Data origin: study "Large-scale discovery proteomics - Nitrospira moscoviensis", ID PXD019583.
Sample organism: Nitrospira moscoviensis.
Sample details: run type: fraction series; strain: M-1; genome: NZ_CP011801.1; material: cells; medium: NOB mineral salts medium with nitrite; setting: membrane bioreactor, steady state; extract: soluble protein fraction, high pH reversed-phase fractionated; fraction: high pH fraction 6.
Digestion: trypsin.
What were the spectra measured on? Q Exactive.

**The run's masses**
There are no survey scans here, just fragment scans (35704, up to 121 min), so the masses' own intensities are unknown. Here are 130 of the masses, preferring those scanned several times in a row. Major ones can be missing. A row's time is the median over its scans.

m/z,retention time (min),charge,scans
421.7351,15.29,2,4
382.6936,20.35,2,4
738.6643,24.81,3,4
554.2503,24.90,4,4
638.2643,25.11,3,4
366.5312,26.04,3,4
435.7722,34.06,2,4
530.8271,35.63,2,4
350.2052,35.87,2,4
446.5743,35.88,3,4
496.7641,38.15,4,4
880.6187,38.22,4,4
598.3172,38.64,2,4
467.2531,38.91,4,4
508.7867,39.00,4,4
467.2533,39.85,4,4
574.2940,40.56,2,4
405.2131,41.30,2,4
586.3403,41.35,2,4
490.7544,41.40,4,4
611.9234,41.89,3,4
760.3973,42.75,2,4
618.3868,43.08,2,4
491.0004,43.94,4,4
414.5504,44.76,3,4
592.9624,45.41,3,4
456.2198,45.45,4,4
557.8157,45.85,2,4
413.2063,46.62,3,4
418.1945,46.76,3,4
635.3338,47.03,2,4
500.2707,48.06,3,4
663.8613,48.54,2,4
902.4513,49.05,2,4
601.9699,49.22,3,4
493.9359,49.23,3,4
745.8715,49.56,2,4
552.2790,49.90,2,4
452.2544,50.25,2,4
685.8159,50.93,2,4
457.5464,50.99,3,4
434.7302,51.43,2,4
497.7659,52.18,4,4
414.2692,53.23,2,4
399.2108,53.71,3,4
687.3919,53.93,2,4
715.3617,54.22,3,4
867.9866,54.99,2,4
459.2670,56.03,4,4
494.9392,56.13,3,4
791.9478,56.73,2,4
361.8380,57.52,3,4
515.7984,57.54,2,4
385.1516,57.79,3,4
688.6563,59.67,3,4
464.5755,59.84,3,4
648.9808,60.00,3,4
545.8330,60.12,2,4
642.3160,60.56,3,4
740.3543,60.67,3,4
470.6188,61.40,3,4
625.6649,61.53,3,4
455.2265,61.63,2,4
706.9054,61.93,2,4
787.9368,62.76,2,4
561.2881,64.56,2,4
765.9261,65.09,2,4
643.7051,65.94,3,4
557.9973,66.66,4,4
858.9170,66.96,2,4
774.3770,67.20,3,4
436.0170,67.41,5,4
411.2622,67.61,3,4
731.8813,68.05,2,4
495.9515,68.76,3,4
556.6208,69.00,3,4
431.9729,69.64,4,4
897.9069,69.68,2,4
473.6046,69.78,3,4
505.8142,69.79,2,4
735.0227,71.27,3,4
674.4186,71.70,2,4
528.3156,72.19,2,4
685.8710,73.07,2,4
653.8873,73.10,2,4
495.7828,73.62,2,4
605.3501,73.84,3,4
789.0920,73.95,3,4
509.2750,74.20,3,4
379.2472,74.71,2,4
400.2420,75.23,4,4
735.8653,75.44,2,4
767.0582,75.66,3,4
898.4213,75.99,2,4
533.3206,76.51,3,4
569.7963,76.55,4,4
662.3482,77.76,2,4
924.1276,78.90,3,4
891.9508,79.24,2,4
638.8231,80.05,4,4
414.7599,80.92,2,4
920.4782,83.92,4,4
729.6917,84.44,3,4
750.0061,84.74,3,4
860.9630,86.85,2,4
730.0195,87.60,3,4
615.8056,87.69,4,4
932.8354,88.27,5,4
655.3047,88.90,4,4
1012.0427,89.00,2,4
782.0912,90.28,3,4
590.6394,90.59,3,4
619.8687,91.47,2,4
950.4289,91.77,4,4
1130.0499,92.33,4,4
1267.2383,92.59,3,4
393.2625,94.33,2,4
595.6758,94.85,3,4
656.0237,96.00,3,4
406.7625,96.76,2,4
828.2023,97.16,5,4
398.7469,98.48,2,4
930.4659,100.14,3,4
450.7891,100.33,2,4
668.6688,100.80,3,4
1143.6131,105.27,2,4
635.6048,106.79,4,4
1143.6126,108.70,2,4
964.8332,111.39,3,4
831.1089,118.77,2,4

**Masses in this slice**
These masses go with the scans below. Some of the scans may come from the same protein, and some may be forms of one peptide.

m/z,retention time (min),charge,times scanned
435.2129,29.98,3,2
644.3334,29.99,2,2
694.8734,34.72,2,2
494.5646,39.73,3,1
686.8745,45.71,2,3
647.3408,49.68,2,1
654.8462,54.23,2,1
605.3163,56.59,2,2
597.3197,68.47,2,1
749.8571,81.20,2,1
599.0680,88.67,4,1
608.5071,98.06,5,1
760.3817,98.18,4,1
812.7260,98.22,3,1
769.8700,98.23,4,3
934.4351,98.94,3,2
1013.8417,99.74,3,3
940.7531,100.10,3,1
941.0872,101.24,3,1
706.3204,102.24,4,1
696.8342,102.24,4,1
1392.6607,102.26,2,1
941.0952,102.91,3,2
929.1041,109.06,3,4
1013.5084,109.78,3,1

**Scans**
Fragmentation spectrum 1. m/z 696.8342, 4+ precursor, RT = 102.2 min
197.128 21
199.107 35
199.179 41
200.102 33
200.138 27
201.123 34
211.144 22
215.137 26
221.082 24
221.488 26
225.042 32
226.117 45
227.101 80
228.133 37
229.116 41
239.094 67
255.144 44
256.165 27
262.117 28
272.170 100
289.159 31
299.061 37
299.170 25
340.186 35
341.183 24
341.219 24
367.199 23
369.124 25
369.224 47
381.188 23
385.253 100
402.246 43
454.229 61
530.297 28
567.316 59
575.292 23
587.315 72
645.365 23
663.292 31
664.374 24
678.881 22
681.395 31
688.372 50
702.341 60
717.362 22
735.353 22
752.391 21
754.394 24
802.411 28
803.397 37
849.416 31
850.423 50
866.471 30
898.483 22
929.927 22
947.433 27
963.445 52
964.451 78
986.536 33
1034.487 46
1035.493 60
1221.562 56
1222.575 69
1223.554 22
Putative peptide: GFGFVEMSSDSEAQAAIAALNGTQLGGR
Confidence: 90%
Also possible: none
Assigned peaks: y3 289.16 | y4 402.25 | y5 530.30 | y7 688.37 | y8 802.41 | y10 986.54 | b3 262.12 | y9-NH3 898.48
Probably co-isolated: ANPELNLIWANFDSDLPR, charge 3, m/z 695.68; its peaks: y2 272.17 | y3 385.25 | y5 587.32 | y6 702.34 | b7 752.39 | y8 963.45 | y9 1034.49

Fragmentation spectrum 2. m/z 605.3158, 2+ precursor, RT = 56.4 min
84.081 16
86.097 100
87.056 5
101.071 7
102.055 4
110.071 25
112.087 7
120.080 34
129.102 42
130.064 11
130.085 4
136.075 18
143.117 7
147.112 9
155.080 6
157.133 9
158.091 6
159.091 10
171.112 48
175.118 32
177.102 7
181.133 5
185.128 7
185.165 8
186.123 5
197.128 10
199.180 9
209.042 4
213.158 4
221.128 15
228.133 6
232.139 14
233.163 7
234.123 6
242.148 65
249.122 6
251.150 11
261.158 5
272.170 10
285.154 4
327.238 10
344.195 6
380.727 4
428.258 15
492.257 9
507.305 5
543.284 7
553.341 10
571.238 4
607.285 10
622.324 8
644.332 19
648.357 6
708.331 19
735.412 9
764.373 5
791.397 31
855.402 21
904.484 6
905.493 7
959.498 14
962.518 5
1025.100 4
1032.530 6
Putative peptide: LGALFTDAM(ox)VR
Confidence: 99%
Also possible: none
Assigned peaks: y1 175.12 | y4 492.26 | y5 607.29 | y6 708.33 | y7 855.40 | b2 171.11 | b3 242.15 | y1-NH3 158.09 | y4-CH4SO 428.26 | y5-CH4SO 543.28 | y6-CH4SO 644.33 | y7-CH4SO 791.40 | y8-CH4SO 904.48 | a2 143.12 | int. AL-CO 157.13 | int. AL 185.13 | int. FT-CO 221.13 | int. LF-CO 233.16 | int. FT 249.12 | int. LF 261.16 | Imm-L/I 86.10 | Imm-R-NH3 112.09 | Imm-F 120.08 | y8-CH4SO isotope 905.49

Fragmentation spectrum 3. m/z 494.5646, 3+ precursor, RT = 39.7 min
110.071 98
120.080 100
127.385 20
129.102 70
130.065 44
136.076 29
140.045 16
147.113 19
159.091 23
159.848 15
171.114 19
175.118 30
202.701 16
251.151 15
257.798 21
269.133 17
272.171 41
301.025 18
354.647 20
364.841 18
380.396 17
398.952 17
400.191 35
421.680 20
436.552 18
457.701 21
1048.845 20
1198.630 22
Putative peptide: unknown

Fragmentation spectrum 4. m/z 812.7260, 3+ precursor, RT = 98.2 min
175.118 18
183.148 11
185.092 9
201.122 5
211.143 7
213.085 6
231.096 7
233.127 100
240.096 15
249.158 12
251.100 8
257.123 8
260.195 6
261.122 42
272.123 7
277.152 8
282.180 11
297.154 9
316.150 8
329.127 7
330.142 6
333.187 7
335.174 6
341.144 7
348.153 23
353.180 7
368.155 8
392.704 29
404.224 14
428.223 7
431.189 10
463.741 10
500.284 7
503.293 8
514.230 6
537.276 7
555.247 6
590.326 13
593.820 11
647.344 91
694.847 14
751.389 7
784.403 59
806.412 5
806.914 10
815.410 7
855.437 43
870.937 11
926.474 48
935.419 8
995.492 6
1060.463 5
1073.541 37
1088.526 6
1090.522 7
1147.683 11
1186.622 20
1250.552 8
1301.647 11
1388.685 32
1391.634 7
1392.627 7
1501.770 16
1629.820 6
Putative peptide: PYSTTEQQLSDLFAAHGSVASAR
Confidence: 99%
Also possible: none
Assigned peaks: y1 175.12 | y3 333.19 | y4 404.22 | y5 503.29 | y6 590.33 | y7 647.34 | y8 784.40 | y8(2+) 392.70 | y9 855.44 | y9(2+) 428.22 | y10 926.47 | y10(2+) 463.74 | y11 1073.54 | y11(2+) 537.28 | y12 1186.62 | y12(2+) 593.82 | y13 1301.65 | y14 1388.69 | y14(2+) 694.85 | y15 1501.77 | y15(2+) 751.39 | y16 1629.82 | y16(2+) 815.41 | y21(2+) 1088.53 | b2 261.12 | b3 348.15 | b11 1250.55 | y16-H2O(2+) 806.41 | y17-NH3(2+) 870.94 | b3-H2O 330.14 | b4-H2O 431.19 | a2 233.13 | int. LS 201.12 | int. TE-H2O 213.09 | int. TE 231.10 | int. YS 251.10 | int. QQ 257.12 | int. LSD 316.15 | y16-H2O(2+) isotope 806.91

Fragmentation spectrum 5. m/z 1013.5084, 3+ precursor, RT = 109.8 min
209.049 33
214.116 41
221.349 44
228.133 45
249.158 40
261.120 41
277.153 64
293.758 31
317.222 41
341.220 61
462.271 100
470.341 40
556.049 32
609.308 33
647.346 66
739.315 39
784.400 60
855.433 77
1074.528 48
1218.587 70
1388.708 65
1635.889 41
Compared with scan 4, the neutral mass is about 602.35 Da heavier. The peaks in common include that scan's y7, y8, y9 and y14.
Putative peptide: IYVGGLPYSTTEQQLSDLFAAHGSVASAR
Confidence: 60%
Also possible: none
Assigned peaks: y7 647.35 | y8 784.40 | y9 855.43 | y14 1388.71 | y23(2+) 1218.59 | b2 277.15 | a2 249.16 | int. VGG 214.12 | int. GGL 228.13

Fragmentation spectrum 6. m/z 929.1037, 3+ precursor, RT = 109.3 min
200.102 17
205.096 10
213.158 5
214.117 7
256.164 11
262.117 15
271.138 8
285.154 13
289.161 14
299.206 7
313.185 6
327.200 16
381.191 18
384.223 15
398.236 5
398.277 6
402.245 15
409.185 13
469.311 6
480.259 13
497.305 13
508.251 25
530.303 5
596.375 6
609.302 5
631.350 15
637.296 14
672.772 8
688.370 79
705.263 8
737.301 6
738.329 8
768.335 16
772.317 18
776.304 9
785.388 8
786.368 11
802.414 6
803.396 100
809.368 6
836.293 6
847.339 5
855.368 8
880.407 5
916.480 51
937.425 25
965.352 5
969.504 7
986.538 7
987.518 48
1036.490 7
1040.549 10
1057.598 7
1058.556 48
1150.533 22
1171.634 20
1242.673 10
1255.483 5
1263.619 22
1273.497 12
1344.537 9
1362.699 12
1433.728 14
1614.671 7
Relative to scan 1, this peptide measures about 0.98 Da heavier. Recurring here: scan 1's b3, y3, y4, y5 and y7. Moved by the same mass: that scan's y8 to 803.40, y10 to 987.52.
Putative peptide: GFGFVEMSSDSEAQAAIAALN(deam)GTQLGGR
Confidence: 99%
Also possible: none
Assigned peaks: y3 289.16 | y4 402.25 | y5 530.30 | y6 631.35 | y7 688.37 | y8 803.40 | y9 916.48 | y10 987.52 | y11 1058.56 | y12 1171.63 | y13 1242.67 | b2 205.10 | b3 262.12 | b4 409.19 | b5 508.25 | b6 637.30 | b7 768.34 | b8 855.37 | b12 1273.50 | b13 1344.54 | b16 1614.67 | y8-H2O 785.39 | y8-NH3 786.37 | y10-H2O 969.50 | y11-H2O 1040.55 | b12-H2O 1255.48 | a4 381.19 | a5 480.26 | a6 609.30 | int. AQ 200.10 | int. AAI 256.16 | int. AQA 271.14 | int. AAIA 327.20 | int. QAAI 384.22

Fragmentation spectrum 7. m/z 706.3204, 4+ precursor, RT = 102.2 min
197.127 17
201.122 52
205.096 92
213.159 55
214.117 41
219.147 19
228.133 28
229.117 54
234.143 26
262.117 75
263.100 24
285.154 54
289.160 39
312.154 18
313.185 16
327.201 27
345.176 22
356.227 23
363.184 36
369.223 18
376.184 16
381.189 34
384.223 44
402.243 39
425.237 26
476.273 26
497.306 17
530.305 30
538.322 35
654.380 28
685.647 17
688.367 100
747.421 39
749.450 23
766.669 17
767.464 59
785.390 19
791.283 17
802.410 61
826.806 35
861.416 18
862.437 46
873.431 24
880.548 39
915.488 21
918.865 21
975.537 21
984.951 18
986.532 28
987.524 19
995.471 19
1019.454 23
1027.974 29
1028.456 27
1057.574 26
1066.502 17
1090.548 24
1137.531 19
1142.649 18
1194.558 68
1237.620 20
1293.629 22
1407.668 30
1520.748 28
Putative peptide: GFGFVEMSSDSEAQAAIAALNGTQLGGR with a calcium ion in place of two protons (+37.947 Da); the site is not settled
Confidence: 40%
Also possible: none
Assigned peaks: y3 289.16 | y4 402.24 | y5 530.31 | y7 688.37 | y8 802.41 | y9 915.49 | y10 986.53 | y11 1057.57 | y21(2+) 1027.97 | b2 205.10 | b3 262.12 | y8-NH3 785.39 | y21-NH3(2+) 1019.45 | int. LGG 228.13 | int. LNG 285.15 | int. AAIA 327.20 | int. FVE 376.18 | int. QAAI 384.22

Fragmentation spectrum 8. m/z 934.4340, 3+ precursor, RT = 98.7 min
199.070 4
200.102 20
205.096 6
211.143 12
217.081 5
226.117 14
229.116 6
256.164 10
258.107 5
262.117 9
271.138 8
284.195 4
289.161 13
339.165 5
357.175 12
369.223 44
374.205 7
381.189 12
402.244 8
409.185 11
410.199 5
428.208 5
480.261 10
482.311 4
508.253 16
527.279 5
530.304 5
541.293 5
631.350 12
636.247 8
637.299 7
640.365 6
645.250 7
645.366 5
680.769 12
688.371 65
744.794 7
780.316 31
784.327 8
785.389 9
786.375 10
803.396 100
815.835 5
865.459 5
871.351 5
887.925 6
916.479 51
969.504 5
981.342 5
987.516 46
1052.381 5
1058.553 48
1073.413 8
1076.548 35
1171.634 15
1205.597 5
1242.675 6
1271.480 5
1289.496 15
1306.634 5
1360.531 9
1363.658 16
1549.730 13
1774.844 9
Compared with scan 6, this peptide measures about 15.99 Da heavier. Recurring here: that scan's y6, y7, y8, y9, y10, y11, y12 and y13. Shifted by that mass: scan 6's b7 to 784.33, b12 to 1289.50, b13 to 1360.53.
Putative peptide: GFGFVEM(ox)SSDSEAQAAIAALN(deam)GTQLGGR
Confidence: 99%
Also possible: none
Assigned peaks: y3 289.16 | y4 402.24 | y5 530.30 | y6 631.35 | y7 688.37 | y8 803.40 | y9 916.48 | y10 987.52 | y11 1058.55 | y12 1171.63 | y13 1242.68 | b2 205.10 | b3 262.12 | b4 409.19 | b5 508.25 | b6 637.30 | b7 784.33 | b10 1073.41 | b12 1289.50 | b13 1360.53 | y8-H2O 785.39 | y8-NH3 786.38 | y10-H2O 969.50 | b12-H2O 1271.48 | a4 381.19 | a5 480.26 | int. SE-H2O 199.07 | int. AQ 200.10 | int. SE 217.08 | int. VE 229.12 | int. AAI 256.16 | int. AQA 271.14 | int. ALN(deam)G 357.18

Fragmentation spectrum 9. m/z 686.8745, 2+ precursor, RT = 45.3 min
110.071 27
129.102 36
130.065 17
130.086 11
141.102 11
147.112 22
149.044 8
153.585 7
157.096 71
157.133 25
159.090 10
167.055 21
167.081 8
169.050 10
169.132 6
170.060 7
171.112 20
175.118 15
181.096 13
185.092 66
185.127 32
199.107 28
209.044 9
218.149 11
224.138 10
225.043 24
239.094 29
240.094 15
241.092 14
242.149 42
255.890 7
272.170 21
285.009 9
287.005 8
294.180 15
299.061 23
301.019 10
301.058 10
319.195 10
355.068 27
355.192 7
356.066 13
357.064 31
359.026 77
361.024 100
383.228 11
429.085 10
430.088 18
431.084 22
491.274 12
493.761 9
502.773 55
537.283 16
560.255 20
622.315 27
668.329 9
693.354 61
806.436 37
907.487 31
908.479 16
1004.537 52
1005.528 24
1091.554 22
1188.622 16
Putative peptide: IAPSPTLAMTATAK
Confidence: 99%
Also possible: none
Assigned peaks: y1 147.11 | y2 218.15 | y3 319.20 | y5 491.27 | y6 622.32 | y7 693.35 | y8 806.44 | y9 907.49 | y10 1004.54 | y10(2+) 502.77 | y12 1188.62 | b2 185.13 | y1-H2O 129.10 | y1-NH3 130.09 | y10-H2O(2+) 493.76 | y11-H2O(2+) 537.28 | a2 157.13 | int. PTLA 383.23

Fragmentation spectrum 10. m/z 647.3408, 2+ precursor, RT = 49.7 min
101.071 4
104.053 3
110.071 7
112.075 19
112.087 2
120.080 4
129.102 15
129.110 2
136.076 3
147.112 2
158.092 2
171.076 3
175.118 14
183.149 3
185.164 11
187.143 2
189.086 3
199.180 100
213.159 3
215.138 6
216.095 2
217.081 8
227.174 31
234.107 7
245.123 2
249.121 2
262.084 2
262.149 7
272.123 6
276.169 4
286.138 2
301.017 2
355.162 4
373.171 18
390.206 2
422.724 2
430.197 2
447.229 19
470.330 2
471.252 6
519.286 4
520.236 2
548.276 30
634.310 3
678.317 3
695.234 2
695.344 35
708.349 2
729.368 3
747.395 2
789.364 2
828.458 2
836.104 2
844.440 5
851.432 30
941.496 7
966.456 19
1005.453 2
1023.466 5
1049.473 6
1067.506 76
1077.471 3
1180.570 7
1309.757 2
Putative peptide: IITDK(fo)FTGQSR
Confidence: 90%
Also possible: none
Assigned peaks: y1 175.12 | y2 262.15 | y3 390.21 | y4 447.23 | y5 548.28 | y6 695.34 | y7 851.43 | y8 966.46 | y9 1067.51 | b2 227.17 | y1-NH3 158.09 | y2-NH3 245.12 | y6-NH3 678.32 | a2 199.18 | int. IT-CO 187.14 | int. TD-CO 189.09 | int. IT 215.14 | int. QS 216.10 | int. TD 217.08 | int. FT 249.12 | int. DK(fo) 272.12 | int. TDK(fo) 373.17 | int. TDK(fo)F 520.24 | Imm-Q 101.07 | Imm-R-NH3 112.09 | Imm-F 120.08

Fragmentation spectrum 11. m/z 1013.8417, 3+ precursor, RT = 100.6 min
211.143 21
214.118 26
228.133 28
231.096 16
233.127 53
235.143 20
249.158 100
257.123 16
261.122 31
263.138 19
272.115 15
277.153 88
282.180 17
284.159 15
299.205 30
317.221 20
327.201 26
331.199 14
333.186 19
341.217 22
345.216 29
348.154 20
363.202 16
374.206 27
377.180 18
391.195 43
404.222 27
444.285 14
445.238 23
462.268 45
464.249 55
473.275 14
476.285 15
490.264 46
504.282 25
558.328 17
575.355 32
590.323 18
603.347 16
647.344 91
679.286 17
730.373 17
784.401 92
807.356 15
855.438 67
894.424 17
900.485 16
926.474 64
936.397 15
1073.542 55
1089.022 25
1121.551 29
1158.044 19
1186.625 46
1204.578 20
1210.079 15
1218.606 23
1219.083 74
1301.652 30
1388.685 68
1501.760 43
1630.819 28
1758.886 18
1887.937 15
Against scan 4, this peptide measures about 603.35 Da heavier. Recurring here: that scan's y8, y9, y10, y11, y12, y13, y14 and y15.
Putative peptide: IYVGGLPYSTTEQQ(deam)LSDLFAAHGSVASAR
Confidence: 55%
Also possible: IYVGGLPYSTTEQ(deam)QLSDLFAAHGSVASAR (prob. 20%); IYVGGLPYSTTEQQLSDLFAAHGSVASAR via the M+1 peak (prob. 10%)
Assigned peaks for the first candidate: y3 333.19 | y4 404.22 | y6 590.32 | y7 647.34 | y8 784.40 | y9 855.44 | y10 926.47 | y11 1073.54 | y12 1186.63 | y13 1301.65 | y14 1388.69 | y15 1501.76 | y16 1630.82 | y21(2+) 1089.02 | y23(2+) 1219.08 | b2 277.15 | b5 490.26 | b6 603.35 | y23-H2O(2+) 1210.08 | a2 249.16 | a5 462.27 | a6 575.36 | int. LP 211.14 | int. VGG 214.12 | int. GGL 228.13 | int. TE 231.10 | int. PY-CO 233.13 | int. YV-CO 235.14 | int. PY 261.12 | int. YV 263.14 | int. VGGL 327.20 | int. PYS 348.15 | int. LPY 374.21 | int. YVGG 377.18 | int. PYSTTE 679.29

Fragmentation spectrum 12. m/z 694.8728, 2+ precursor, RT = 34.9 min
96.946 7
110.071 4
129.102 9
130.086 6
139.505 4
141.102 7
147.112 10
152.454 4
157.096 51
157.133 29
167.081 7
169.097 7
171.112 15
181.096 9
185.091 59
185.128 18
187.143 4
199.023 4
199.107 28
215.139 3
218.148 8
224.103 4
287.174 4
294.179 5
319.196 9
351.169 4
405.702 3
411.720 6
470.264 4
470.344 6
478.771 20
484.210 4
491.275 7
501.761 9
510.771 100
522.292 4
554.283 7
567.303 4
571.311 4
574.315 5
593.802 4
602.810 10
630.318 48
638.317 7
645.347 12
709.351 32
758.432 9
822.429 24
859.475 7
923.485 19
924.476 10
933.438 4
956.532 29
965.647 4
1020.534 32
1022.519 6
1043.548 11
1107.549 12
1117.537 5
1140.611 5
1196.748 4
Compared with scan 9, the neutral mass is about 16.00 Da heavier. Shared peaks include that scan's b2, y1, y2, y3 and y5. Moved by the same mass: that scan's y6 to 638.32, y7 to 709.35, y8 to 822.43, y9 to 923.49, y10 to 1020.53.
Putative peptide: IAPSPTLAM(ox)TATAK
Confidence: 99%
Also possible: none
Assigned peaks: y1 147.11 | y2 218.15 | y3 319.20 | y5 491.28 | y6 638.32 | y7 709.35 | y8 822.43 | y8(2+) 411.72 | y9 923.49 | y10 1020.53 | y10(2+) 510.77 | y11 1107.55 | y11(2+) 554.28 | y12(2+) 602.81 | b2 185.13 | b6 567.30 | y1-H2O 129.10 | y1-NH3 130.09 | y6-CH4SO 574.32 | y8-CH4SO 758.43 | y10-CH4SO 956.53 | y10-CH4SO(2+) 478.77 | y10-H2O(2+) 501.76 | y12-H2O(2+) 593.80 | a2 157.13 | int. AP-CO 141.10 | int. PS-CO 157.10 | int. PS-H2O 167.08 | int. AP 169.10 | int. PT-CO 171.11 | int. PT-H2O 181.10 | int. PS 185.09 | int. TL-CO 187.14 | int. PT 199.11 | int. TL 215.14

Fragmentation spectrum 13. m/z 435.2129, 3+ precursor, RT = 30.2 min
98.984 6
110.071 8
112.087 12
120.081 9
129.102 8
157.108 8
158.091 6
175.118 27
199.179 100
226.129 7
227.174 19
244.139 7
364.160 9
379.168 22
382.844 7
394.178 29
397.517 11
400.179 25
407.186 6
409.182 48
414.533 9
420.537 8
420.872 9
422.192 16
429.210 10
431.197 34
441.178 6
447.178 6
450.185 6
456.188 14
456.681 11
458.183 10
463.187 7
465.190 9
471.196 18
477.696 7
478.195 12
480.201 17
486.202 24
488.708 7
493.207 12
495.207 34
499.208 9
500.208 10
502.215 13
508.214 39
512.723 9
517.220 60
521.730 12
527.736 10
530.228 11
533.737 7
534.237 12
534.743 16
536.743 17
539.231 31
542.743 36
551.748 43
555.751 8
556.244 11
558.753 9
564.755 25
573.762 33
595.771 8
Putative peptide: IITDKFTGQSR with a calcium ion in place of two protons (+37.947 Da); the site is not settled
Confidence: 90%
Also possible: none
Assigned peaks: y1 175.12 | y8(2+) 488.71 | y9(2+) 539.23 | y10(2+) 595.77 | y10(3+) 397.52 | b2 227.17 | b7(2+) 429.21 | y1-H2O 157.11 | y1-NH3 158.09 | y2-H2O 244.14 | y8-NH3(2+) 480.20 | y9-H2O(2+) 530.23 | b4-H2O 463.19 | a2 199.18 | Imm-R-NH3 112.09 | Imm-F 120.08

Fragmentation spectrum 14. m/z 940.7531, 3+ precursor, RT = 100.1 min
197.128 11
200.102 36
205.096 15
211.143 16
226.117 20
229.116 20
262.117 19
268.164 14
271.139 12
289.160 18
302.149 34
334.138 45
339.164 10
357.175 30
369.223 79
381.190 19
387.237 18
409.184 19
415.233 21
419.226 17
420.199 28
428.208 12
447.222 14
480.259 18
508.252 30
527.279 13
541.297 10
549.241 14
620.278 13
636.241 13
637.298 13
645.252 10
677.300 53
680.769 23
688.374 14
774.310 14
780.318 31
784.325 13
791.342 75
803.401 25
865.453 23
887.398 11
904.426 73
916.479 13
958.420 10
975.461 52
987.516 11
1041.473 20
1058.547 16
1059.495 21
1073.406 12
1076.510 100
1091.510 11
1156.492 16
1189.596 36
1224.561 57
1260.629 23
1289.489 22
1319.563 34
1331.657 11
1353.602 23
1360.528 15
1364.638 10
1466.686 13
Putative peptide: GFGFVEM(ox)SSDSEAQAAITALNGAEMGGR via the M+1 peak
Confidence: 99%
Also possible: none
Assigned peaks: y3 289.16 | y4 420.20 | y5 549.24 | y6 620.28 | y7 677.30 | y8 791.34 | y9 904.43 | y10 975.46 | y11 1076.51 | y12 1189.60 | y13 1260.63 | y14 1331.66 | b2 205.10 | b3 262.12 | b4 409.18 | b5 508.25 | b6 637.30 | b7 784.33 | b12 1289.49 | b13 1360.53 | y8-NH3 774.31 | y9-NH3 887.40 | a4 381.19 | a5 480.26 | int. AQ 200.10 | int. VE 229.12 | int. AQA 271.14

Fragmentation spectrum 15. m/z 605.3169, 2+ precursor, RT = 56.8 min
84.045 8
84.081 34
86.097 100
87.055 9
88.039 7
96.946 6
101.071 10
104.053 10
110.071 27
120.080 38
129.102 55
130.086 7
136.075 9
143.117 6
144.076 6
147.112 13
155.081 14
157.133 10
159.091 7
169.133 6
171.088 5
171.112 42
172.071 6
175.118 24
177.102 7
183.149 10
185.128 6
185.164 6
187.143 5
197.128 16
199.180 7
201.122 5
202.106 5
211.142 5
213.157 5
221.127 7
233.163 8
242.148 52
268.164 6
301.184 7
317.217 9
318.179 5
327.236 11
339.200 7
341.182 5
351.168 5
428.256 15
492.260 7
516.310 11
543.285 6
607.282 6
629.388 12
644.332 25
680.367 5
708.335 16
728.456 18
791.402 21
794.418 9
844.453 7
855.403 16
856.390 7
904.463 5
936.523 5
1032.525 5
The same precursor as scan 2 and at about the same time. Shared peaks include scan 2's b2, b3, y1, y4, y5, y6 and y7.
Putative peptide: LGALFTDAM(ox)VR
Confidence: 99%
Also possible: none
Assigned peaks: y1 175.12 | y4 492.26 | y5 607.28 | y6 708.34 | y7 855.40 | b2 171.11 | b3 242.15 | y4-CH4SO 428.26 | y5-CH4SO 543.29 | y6-CH4SO 644.33 | y7-CH4SO 791.40 | a2 143.12 | Imm-L/I 86.10 | Imm-D 88.04 | Imm-M 104.05 | Imm-F 120.08

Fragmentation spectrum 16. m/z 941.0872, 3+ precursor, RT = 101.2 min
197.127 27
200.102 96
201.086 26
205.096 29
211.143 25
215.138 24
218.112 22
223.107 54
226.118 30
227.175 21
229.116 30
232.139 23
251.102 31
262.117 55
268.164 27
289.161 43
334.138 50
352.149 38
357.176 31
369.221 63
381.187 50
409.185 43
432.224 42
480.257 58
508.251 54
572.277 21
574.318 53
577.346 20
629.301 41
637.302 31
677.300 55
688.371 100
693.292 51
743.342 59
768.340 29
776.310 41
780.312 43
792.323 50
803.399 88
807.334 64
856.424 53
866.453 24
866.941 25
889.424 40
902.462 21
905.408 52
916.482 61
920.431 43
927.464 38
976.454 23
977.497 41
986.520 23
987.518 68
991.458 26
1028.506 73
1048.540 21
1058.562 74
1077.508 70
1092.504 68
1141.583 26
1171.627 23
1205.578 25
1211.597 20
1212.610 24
Putative peptide: GFGFVEMSSDSEAQAAITALNGAEM(ox)GGR via the M+2 peak
Confidence: 95%
Also possible: GFGFVEMSSDSEAQ(deam)AAITALNGAEM(ox)GGR via the M+1 peak (prob. 5%)
Assigned peaks for the first candidate: y2 232.14 | y3 289.16 | y7 693.29 | y8 807.33 | y9 920.43 | y10 991.46 | y11 1092.50 | y12 1205.58 | b2 205.10 | b3 262.12 | b4 409.19 | b5 508.25 | b6 637.30 | b7 768.34 | y6-CH4SO 572.28 | y7-CH4SO 629.30 | y8-CH4SO 743.34 | y9-CH4SO 856.42 | y10-CH4SO 927.46 | y11-CH4SO 1028.51 | a4 381.19 | a5 480.26

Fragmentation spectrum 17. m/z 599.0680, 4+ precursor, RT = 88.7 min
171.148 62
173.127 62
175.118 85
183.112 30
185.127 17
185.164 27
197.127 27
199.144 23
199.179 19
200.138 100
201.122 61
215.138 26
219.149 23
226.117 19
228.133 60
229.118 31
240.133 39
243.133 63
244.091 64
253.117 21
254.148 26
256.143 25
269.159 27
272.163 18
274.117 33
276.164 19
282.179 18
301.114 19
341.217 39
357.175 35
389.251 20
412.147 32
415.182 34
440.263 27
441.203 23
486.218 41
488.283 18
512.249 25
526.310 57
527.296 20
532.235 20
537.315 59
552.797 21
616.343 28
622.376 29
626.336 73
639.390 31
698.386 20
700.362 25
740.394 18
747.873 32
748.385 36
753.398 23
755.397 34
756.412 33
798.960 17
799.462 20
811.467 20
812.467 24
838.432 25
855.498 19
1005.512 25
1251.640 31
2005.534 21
Putative peptide: NLLNSTDIATVFVDNHLHITR
Confidence: 99%
Also possible: none
Assigned peaks: y1 175.12 | y2 276.16 | y3 389.25 | y4 526.31 | y5 639.39 | y8 1005.51 | y9(2+) 552.80 | y10 1251.64 | y10(2+) 626.34 | b2 228.13 | b3 341.22 | b20(3+) 740.39 | y5-NH3 622.38 | y13-NH3(2+) 753.40 | a2 200.14

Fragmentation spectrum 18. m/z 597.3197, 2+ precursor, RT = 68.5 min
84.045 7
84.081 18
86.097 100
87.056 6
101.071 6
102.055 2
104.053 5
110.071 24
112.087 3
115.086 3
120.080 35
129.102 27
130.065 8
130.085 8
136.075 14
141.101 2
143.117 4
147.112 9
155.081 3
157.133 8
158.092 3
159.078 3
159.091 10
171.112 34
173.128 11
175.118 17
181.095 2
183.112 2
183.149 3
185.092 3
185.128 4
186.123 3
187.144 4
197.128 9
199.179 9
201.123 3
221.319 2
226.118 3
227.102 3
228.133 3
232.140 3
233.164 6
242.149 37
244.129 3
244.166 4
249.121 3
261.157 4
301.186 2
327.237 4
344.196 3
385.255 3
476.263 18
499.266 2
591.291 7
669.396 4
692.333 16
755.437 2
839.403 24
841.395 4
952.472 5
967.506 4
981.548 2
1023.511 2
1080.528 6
Against scan 2, the neutral mass is about 15.99 Da lighter. Recurring here: scan 2's b2, b3 and y1. Moved by the same mass: that scan's y4 to 476.26, y5 to 591.29, y6 to 692.33, y7 to 839.40.
Putative peptide: LGALFTDAMVR
Confidence: 99%
Also possible: none
Assigned peaks: y1 175.12 | y4 476.26 | y5 591.29 | y6 692.33 | y7 839.40 | b2 171.11 | b3 242.15 | y1-NH3 158.09 | a2 143.12 | int. AL-CO 157.13 | int. AL 185.13 | int. LF-CO 233.16 | int. FT 249.12 | int. LF 261.16 | Imm-L/I 86.10 | Imm-M 104.05 | Imm-R-NH3 112.09 | Imm-F 120.08

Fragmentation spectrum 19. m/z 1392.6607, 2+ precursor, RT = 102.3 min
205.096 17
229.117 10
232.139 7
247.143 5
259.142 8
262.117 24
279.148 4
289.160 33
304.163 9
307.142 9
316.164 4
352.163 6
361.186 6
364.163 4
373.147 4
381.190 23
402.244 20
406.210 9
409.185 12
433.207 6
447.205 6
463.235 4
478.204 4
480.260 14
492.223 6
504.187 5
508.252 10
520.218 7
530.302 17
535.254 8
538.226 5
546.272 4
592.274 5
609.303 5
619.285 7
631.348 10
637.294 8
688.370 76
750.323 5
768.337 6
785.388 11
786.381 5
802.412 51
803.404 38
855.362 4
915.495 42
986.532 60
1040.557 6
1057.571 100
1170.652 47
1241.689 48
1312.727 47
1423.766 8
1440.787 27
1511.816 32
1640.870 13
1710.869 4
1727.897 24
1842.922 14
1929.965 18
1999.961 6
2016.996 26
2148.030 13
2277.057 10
Same neutral mass as scan 1, at another charge and at about the same time. The peaks in common include that scan's b3, y3, y4, y5, y7, y8 and y10.
Putative peptide: GFGFVEMSSDSEAQAAIAALNGTQLGGR
Confidence: 99%
Also possible: none
Assigned peaks: y2 232.14 | y3 289.16 | y4 402.24 | y5 530.30 | y6 631.35 | y7 688.37 | y8 802.41 | y9 915.50 | y10 986.53 | y11 1057.57 | y12 1170.65 | y13 1241.69 | y14 1312.73 | y15 1440.79 | y16 1511.82 | y17 1640.87 | y18 1727.90 | y19 1842.92 | y20 1929.97 | y21 2017.00 | y22 2148.03 | y23 2277.06 | b2 205.10 | b3 262.12 | b4 409.19 | b5 508.25 | b6 637.29 | b7 768.34 | b8 855.36 | y8-NH3 785.39 | y15-NH3 1423.77 | y18-NH3 1710.87 | y21-NH3 1999.96 | b6-H2O 619.29 | b7-H2O 750.32 | a4 381.19 | a5 480.26 | a6 609.30 | int. VE 229.12 | int. FV 247.14 | int. GFV 304.16 | int. FGF 352.16 | int. GFVE 433.21

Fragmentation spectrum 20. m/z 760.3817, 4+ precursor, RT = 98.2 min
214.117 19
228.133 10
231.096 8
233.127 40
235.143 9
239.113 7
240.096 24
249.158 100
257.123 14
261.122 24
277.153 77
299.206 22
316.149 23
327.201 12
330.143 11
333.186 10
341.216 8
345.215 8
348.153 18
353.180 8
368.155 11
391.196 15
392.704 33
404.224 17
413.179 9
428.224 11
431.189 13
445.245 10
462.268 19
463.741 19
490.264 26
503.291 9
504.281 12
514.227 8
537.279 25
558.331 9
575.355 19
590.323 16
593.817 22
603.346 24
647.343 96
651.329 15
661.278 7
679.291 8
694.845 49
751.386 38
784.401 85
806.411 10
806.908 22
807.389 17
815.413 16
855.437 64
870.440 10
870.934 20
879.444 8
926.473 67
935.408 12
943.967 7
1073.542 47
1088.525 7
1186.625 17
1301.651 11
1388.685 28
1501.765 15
Compared with scan 4, this peptide measures about 602.34 Da heavier. Shared peaks include scan 4's y12(2+), y13, y14, y14(2+), y15, y15(2+), y16(2+) and y21(2+).
Putative peptide: IYVGGLPYSTTEQQLSDLFAAHGSVASAR
Confidence: 99%
Also possible: none
Assigned peaks: y3 333.19 | y4 404.22 | y5 503.29 | y6 590.32 | y7 647.34 | y8 784.40 | y8(2+) 392.70 | y9 855.44 | y9(2+) 428.22 | y10 926.47 | y10(2+) 463.74 | y11 1073.54 | y11(2+) 537.28 | y12 1186.63 | y12(2+) 593.82 | y13 1301.65 | y13(2+) 651.33 | y14 1388.69 | y14(2+) 694.85 | y15 1501.77 | y15(2+) 751.39 | y16(2+) 815.41 | y17(2+) 879.44 | y18(2+) 943.97 | y21(2+) 1088.53 | b2 277.15 | b5 490.26 | b6 603.35 | y16-H2O(2+) 806.41 | y16-NH3(2+) 806.91 | y17-H2O(2+) 870.44 | y17-NH3(2+) 870.93 | a2 249.16 | a5 462.27 | a6 575.36 | int. VGG 214.12 | int. GGL 228.13 | int. TE 231.10 | int. PY-CO 233.13 | int. QQ 257.12 | int. PY 261.12 | int. LSD 316.15 | int. VGGL 327.20 | int. PYS-H2O 330.14 | int. PYS 348.15 | int. PYSTTE 679.29

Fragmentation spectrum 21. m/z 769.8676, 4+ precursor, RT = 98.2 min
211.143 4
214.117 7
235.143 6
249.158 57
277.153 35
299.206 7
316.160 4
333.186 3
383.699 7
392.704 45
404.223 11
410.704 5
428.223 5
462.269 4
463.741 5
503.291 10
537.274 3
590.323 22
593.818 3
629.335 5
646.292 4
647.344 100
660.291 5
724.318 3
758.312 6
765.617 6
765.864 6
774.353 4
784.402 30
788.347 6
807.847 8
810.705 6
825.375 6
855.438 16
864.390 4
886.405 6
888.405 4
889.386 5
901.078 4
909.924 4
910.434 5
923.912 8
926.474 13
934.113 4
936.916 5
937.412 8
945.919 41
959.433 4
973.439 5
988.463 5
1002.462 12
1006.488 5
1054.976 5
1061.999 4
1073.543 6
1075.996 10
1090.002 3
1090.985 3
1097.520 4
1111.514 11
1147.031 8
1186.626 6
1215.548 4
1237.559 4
Compared with scan 20, the neutral mass is about 37.94 Da heavier. Recurring here: scan 20's y9, y9(2+), y10, y10(2+), y11, y11(2+), y12 and y12(2+).
Putative peptide: IYVGGLPYSTTEQQLSDLFAAHGSVASAR with a calcium ion in place of two protons (+37.947 Da) (unlocalised)
Confidence: 90%
Also possible: none
Assigned peaks: y3 333.19 | y4 404.22 | y5 503.29 | y6 590.32 | y7 647.34 | y8 784.40 | y8(2+) 392.70 | y9 855.44 | y9(2+) 428.22 | y10 926.47 | y10(2+) 463.74 | y11 1073.54 | y11(2+) 537.27 | y12 1186.63 | y12(2+) 593.82 | y23(2+) 1237.56 | y23(3+) 825.38 | y26(3+) 901.08 | y27(3+) 934.11 | y28(3+) 988.46 | b2 277.15 | y3-NH3 316.16 | y7-H2O 629.34 | y8-H2O(2+) 383.70 | y20-H2O(2+) 1054.98 | a2 249.16 | precursor-NH3(4+) 765.62 | int. LP 211.14 | int. VGG 214.12 | precursor-NH3(4+) isotope 765.86

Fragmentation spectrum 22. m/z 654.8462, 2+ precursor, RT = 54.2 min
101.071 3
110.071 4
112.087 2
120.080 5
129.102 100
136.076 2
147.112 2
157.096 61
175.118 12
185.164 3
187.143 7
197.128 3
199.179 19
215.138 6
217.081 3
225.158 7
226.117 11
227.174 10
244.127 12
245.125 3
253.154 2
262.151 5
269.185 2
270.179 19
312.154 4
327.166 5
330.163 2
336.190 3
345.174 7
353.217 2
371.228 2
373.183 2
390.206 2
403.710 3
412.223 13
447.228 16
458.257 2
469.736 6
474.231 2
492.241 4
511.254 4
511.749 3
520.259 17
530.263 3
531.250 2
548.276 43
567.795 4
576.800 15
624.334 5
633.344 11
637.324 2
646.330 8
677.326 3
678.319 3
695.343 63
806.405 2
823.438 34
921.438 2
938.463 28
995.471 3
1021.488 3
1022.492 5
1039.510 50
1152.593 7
Compared with scan 10, this peptide measures about 15.01 Da heavier. The peaks in common include that scan's y1, y2, y3, y4, y5 and y6.
Putative peptide: (carb)-IITDKFTGQSR
Confidence: 90%
Also possible: none
Assigned peaks: y1 175.12 | y2 262.15 | y3 390.21 | y4 447.23 | y5 548.28 | y6 695.34 | y7 823.44 | y7(2+) 412.22 | y8 938.46 | y8(2+) 469.74 | y9 1039.51 | y9(2+) 520.26 | y10 1152.59 | y10(2+) 576.80 | b1 157.10 | b2 270.18 | b3 371.23 | b10(2+) 567.80 | y2-NH3 245.13 | y3-NH3 373.18 | y5-H2O 530.26 | y5-NH3 531.25 | y6-NH3 678.32 | y7-NH3 806.41 | y7-NH3(2+) 403.71 | y8-NH3 921.44 | y9-NH3 1022.49 | y9-H2O(2+) 511.25 | y9-NH3(2+) 511.75 | b3-H2O 353.22 | a1 129.10 | precursor-NH3(2+) 646.33 | int. IT-CO 187.14 | int. IT-H2O 197.13 | int. IT 215.14 | int. TD 217.08 | int. DK 244.13 | int. ITD-H2O 312.15 | int. TDK-H2O 327.17 | int. ITD 330.16 | int. TDK 345.17 | int. ITDK 458.26 | int. TDKF 492.24 | Imm-Q 101.07 | Imm-R-NH3 112.09 | Imm-F 120.08

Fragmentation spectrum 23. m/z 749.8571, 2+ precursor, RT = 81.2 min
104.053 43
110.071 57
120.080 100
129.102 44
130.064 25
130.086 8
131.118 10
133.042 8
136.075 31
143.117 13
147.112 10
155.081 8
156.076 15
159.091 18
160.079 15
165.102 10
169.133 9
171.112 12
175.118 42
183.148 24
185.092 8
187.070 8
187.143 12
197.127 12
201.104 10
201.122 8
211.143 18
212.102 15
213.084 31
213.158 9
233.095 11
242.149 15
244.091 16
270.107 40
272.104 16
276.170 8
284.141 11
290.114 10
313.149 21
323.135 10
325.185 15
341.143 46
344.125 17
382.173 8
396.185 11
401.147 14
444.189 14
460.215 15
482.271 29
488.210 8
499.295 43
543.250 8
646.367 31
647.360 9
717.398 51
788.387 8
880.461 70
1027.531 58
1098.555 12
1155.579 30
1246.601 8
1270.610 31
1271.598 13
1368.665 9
Putative peptide: MPDGAFYAFPNIR
Confidence: 99%
Also possible: none
Assigned peaks: y1 175.12 | y4 499.30 | y5 646.37 | y6 717.40 | y7 880.46 | y8 1027.53 | y9 1098.56 | y10 1155.58 | y11 1270.61 | b3 344.13 | b4 401.15 | y4-NH3 482.27 | a2 201.10 | int. PD-CO 185.09 | int. PN 212.10 | int. PD 213.08 | int. DGA 244.09 | int. PDG 270.11 | int. PNI 325.19 | int. PDGA 341.14 | int. AFY 382.17 | int. PDGAF 488.21 | Imm-M 104.05 | Imm-F 120.08 | Imm-Y 136.08

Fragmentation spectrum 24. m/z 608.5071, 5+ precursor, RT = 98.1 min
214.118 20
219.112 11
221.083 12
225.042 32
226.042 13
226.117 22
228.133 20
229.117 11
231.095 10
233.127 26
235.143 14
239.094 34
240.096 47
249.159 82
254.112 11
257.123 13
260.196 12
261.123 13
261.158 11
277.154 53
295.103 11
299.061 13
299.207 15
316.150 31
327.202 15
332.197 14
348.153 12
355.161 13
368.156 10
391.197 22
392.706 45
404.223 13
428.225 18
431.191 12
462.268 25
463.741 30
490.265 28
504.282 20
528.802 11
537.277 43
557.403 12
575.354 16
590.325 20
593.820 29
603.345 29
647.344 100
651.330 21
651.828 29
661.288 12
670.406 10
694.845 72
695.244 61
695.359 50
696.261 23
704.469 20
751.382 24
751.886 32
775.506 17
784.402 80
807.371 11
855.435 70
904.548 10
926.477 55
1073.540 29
Same neutral mass as scan 20, at another charge and at about the same time. Shared peaks include scan 20's y10, y10(2+), y11, y11(2+), y12(2+), y13(2+), y14(2+) and y15(2+).
Putative peptide: IYVGGLPYSTTEQQLSDLFAAHGSVASAR
Confidence: 99%
Also possible: none
Assigned peaks: y4 404.22 | y6 590.33 | y7 647.34 | y8 784.40 | y8(2+) 392.71 | y9 855.44 | y9(2+) 428.23 | y10 926.48 | y10(2+) 463.74 | y11 1073.54 | y11(2+) 537.28 | y12(2+) 593.82 | y13(2+) 651.33 | y14(2+) 694.85 | y15(2+) 751.38 | b2 277.15 | b5 490.27 | b6 603.35 | a2 249.16 | a5 462.27 | a6 575.35 | int. VGG 214.12 | int. FA 219.11 | int. GGL 228.13 | int. DL 229.12 | int. TE 231.10 | int. PY-CO 233.13 | int. QQ 257.12 | int. PY 261.12 | int. LF 261.16 | int. LSD 316.15 | int. VGGL 327.20 | int. LFA 332.20 | int. PYS 348.15 | y13(2+) isotope 651.83 | y15(2+) isotope 751.89

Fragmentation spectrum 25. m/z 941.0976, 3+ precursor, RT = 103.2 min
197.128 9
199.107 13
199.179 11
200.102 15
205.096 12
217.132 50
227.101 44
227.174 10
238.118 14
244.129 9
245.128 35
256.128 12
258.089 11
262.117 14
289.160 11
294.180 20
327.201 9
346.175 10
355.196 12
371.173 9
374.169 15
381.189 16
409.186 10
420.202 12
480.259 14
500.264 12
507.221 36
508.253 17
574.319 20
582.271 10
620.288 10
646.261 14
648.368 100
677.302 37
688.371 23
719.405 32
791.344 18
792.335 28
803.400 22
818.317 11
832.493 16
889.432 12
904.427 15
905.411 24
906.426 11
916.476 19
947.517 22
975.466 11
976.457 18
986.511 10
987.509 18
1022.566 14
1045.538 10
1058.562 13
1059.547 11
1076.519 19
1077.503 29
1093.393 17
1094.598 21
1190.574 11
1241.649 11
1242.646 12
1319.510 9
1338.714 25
Putative peptide: GFGFVEM(ox)SSDSEAQAAITALN(deam)GAEMGGR via the M+1 peak
Confidence: 50%
Also possible: GFGFVEM(ox)SSDSEAQAAITALNGAEMGGR via the M+2 peak (prob. 35%)
Assigned peaks for the first candidate: y3 289.16 | y4 420.20 | y6 620.29 | y7 677.30 | y8 792.34 | y9 905.41 | y10 976.46 | y11 1077.50 | y12 1190.57 | b2 205.10 | b3 262.12 | b4 409.19 | b5 508.25 | a4 381.19 | a5 480.26

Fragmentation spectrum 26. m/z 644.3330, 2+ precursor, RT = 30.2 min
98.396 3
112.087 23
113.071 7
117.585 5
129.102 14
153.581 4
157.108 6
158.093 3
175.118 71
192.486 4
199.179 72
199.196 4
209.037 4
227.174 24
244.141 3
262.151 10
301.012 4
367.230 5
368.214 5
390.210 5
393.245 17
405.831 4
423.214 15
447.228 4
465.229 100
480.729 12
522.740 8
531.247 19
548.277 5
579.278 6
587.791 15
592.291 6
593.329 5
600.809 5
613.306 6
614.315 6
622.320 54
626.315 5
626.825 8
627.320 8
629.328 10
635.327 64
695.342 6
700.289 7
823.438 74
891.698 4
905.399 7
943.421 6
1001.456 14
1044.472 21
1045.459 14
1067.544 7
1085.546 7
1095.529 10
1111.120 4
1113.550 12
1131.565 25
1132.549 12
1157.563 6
Against scan 10, this peptide measures about 6.02 Da lighter. The peaks in common include scan 10's b2, y1, y2, y3, y4, y5 and y6.
Putative peptide: IITDKFTGQSR, carrying a sodium ion in place of a proton (+21.982 Da) at an undetermined site
Confidence: 90%
Also possible: none
Assigned peaks: y1 175.12 | y2 262.15 | y3 390.21 | y4 447.23 | y5 548.28 | y6 695.34 | y7 823.44 | y8(2+) 480.73 | y9(2+) 531.25 | y10(2+) 587.79 | b2 227.17 | b4 465.23 | b5 593.33 | b10 1113.55 | y1-H2O 157.11 | y1-NH3 158.09 | y2-H2O 244.14 | y8-NH3 943.42 | y9-NH3 1044.47 | y9-NH3(2+) 522.74 | y10-NH3 1157.56 | y10-NH3(2+) 579.28 | b10-H2O 1095.53 | a2 199.18 | precursor-H2O(2+) 635.33 | Imm-R-NH3 112.09

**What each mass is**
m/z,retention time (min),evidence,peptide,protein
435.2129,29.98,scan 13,"IITDKFTGQSR, carrying a calcium ion in place of two protons (+37.947 Da) at an undetermined site",rbpA
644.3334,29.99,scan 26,"IITDKFTGQSR and a sodium ion in place of a proton (+21.982 Da), position not fixed by the fragments",rbpA
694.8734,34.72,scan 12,IAPSPTLAM(ox)TATAK,aspC
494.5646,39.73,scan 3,unknown,-
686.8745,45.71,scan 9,IAPSPTLAMTATAK,aspC
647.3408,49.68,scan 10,IITDK(fo)FTGQSR,rbpA
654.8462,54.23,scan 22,(carb)-IITDKFTGQSR,rbpA
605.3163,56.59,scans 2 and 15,LGALFTDAM(ox)VR,aspC
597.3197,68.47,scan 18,LGALFTDAMVR,aspC
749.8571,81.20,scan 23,MPDGAFYAFPNIR,aspC
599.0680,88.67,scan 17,NLLNSTDIATVFVDNHLHITR,protein-glutamate O-methyltransferase (A0A0K2GH53)
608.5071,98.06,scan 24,IYVGGLPYSTTEQQLSDLFAAHGSVASAR,rbpA
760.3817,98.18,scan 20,IYVGGLPYSTTEQQLSDLFAAHGSVASAR,rbpA
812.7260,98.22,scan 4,PYSTTEQQLSDLFAAHGSVASAR,rbpA
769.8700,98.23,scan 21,IYVGGLPYSTTEQQLSDLFAAHGSVASAR with a calcium ion in place of two protons (+37.947 Da); the site is not settled,rbpA
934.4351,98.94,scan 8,GFGFVEM(ox)SSDSEAQAAIAALN(deam)GTQLGGR,rbpA
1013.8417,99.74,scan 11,IYVGGLPYSTTEQQ(deam)LSDLFAAHGSVASAR (modification uncertain),rbpA
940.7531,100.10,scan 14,GFGFVEM(ox)SSDSEAQAAITALNGAEMGGR via the M+1 peak,a variant or close relative of rbpA
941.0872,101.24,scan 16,GFGFVEMSSDSEAQAAITALNGAEM(ox)GGR via the M+2 peak,a variant or close relative of rbpA
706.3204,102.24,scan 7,GFGFVEMSSDSEAQAAIAALNGTQLGGR + a calcium ion in place of two protons (+37.947 Da) (site open) (only a guess),"rbpA, if the peptide is right"
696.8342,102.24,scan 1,GFGFVEMSSDSEAQAAIAALNGTQLGGR,rbpA
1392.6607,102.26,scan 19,GFGFVEMSSDSEAQAAIAALNGTQLGGR,rbpA
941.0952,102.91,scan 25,GFGFVEM(ox)SSDSEAQAAITALN(deam)GAEMGGR via the M+1 peak (uncertain),a variant or close relative of rbpA
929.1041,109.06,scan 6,GFGFVEMSSDSEAQAAIAALN(deam)GTQLGGR,rbpA
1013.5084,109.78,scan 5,IYVGGLPYSTTEQQLSDLFAAHGSVASAR (uncertain),"rbpA, if the peptide is right"

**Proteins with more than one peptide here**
- Scans 1, 4, 6, 8, 10, 11, 13, 14, 16, 19, 20, 21, 22, 24, 25 and 26: 5 peptides of Putative RNA-binding protein RbpA (rbpA, A0A0K2GGK5) or of its close relatives. Scans 5 and 7 may belong here too.
- Scans 2, 9, 12, 15, 18 and 23: 3 peptides of Aminotransferase (aspC, A0A0K2GBZ8). These scans cover residues 10-23, 284-294 and 317-329 of its 398 residues.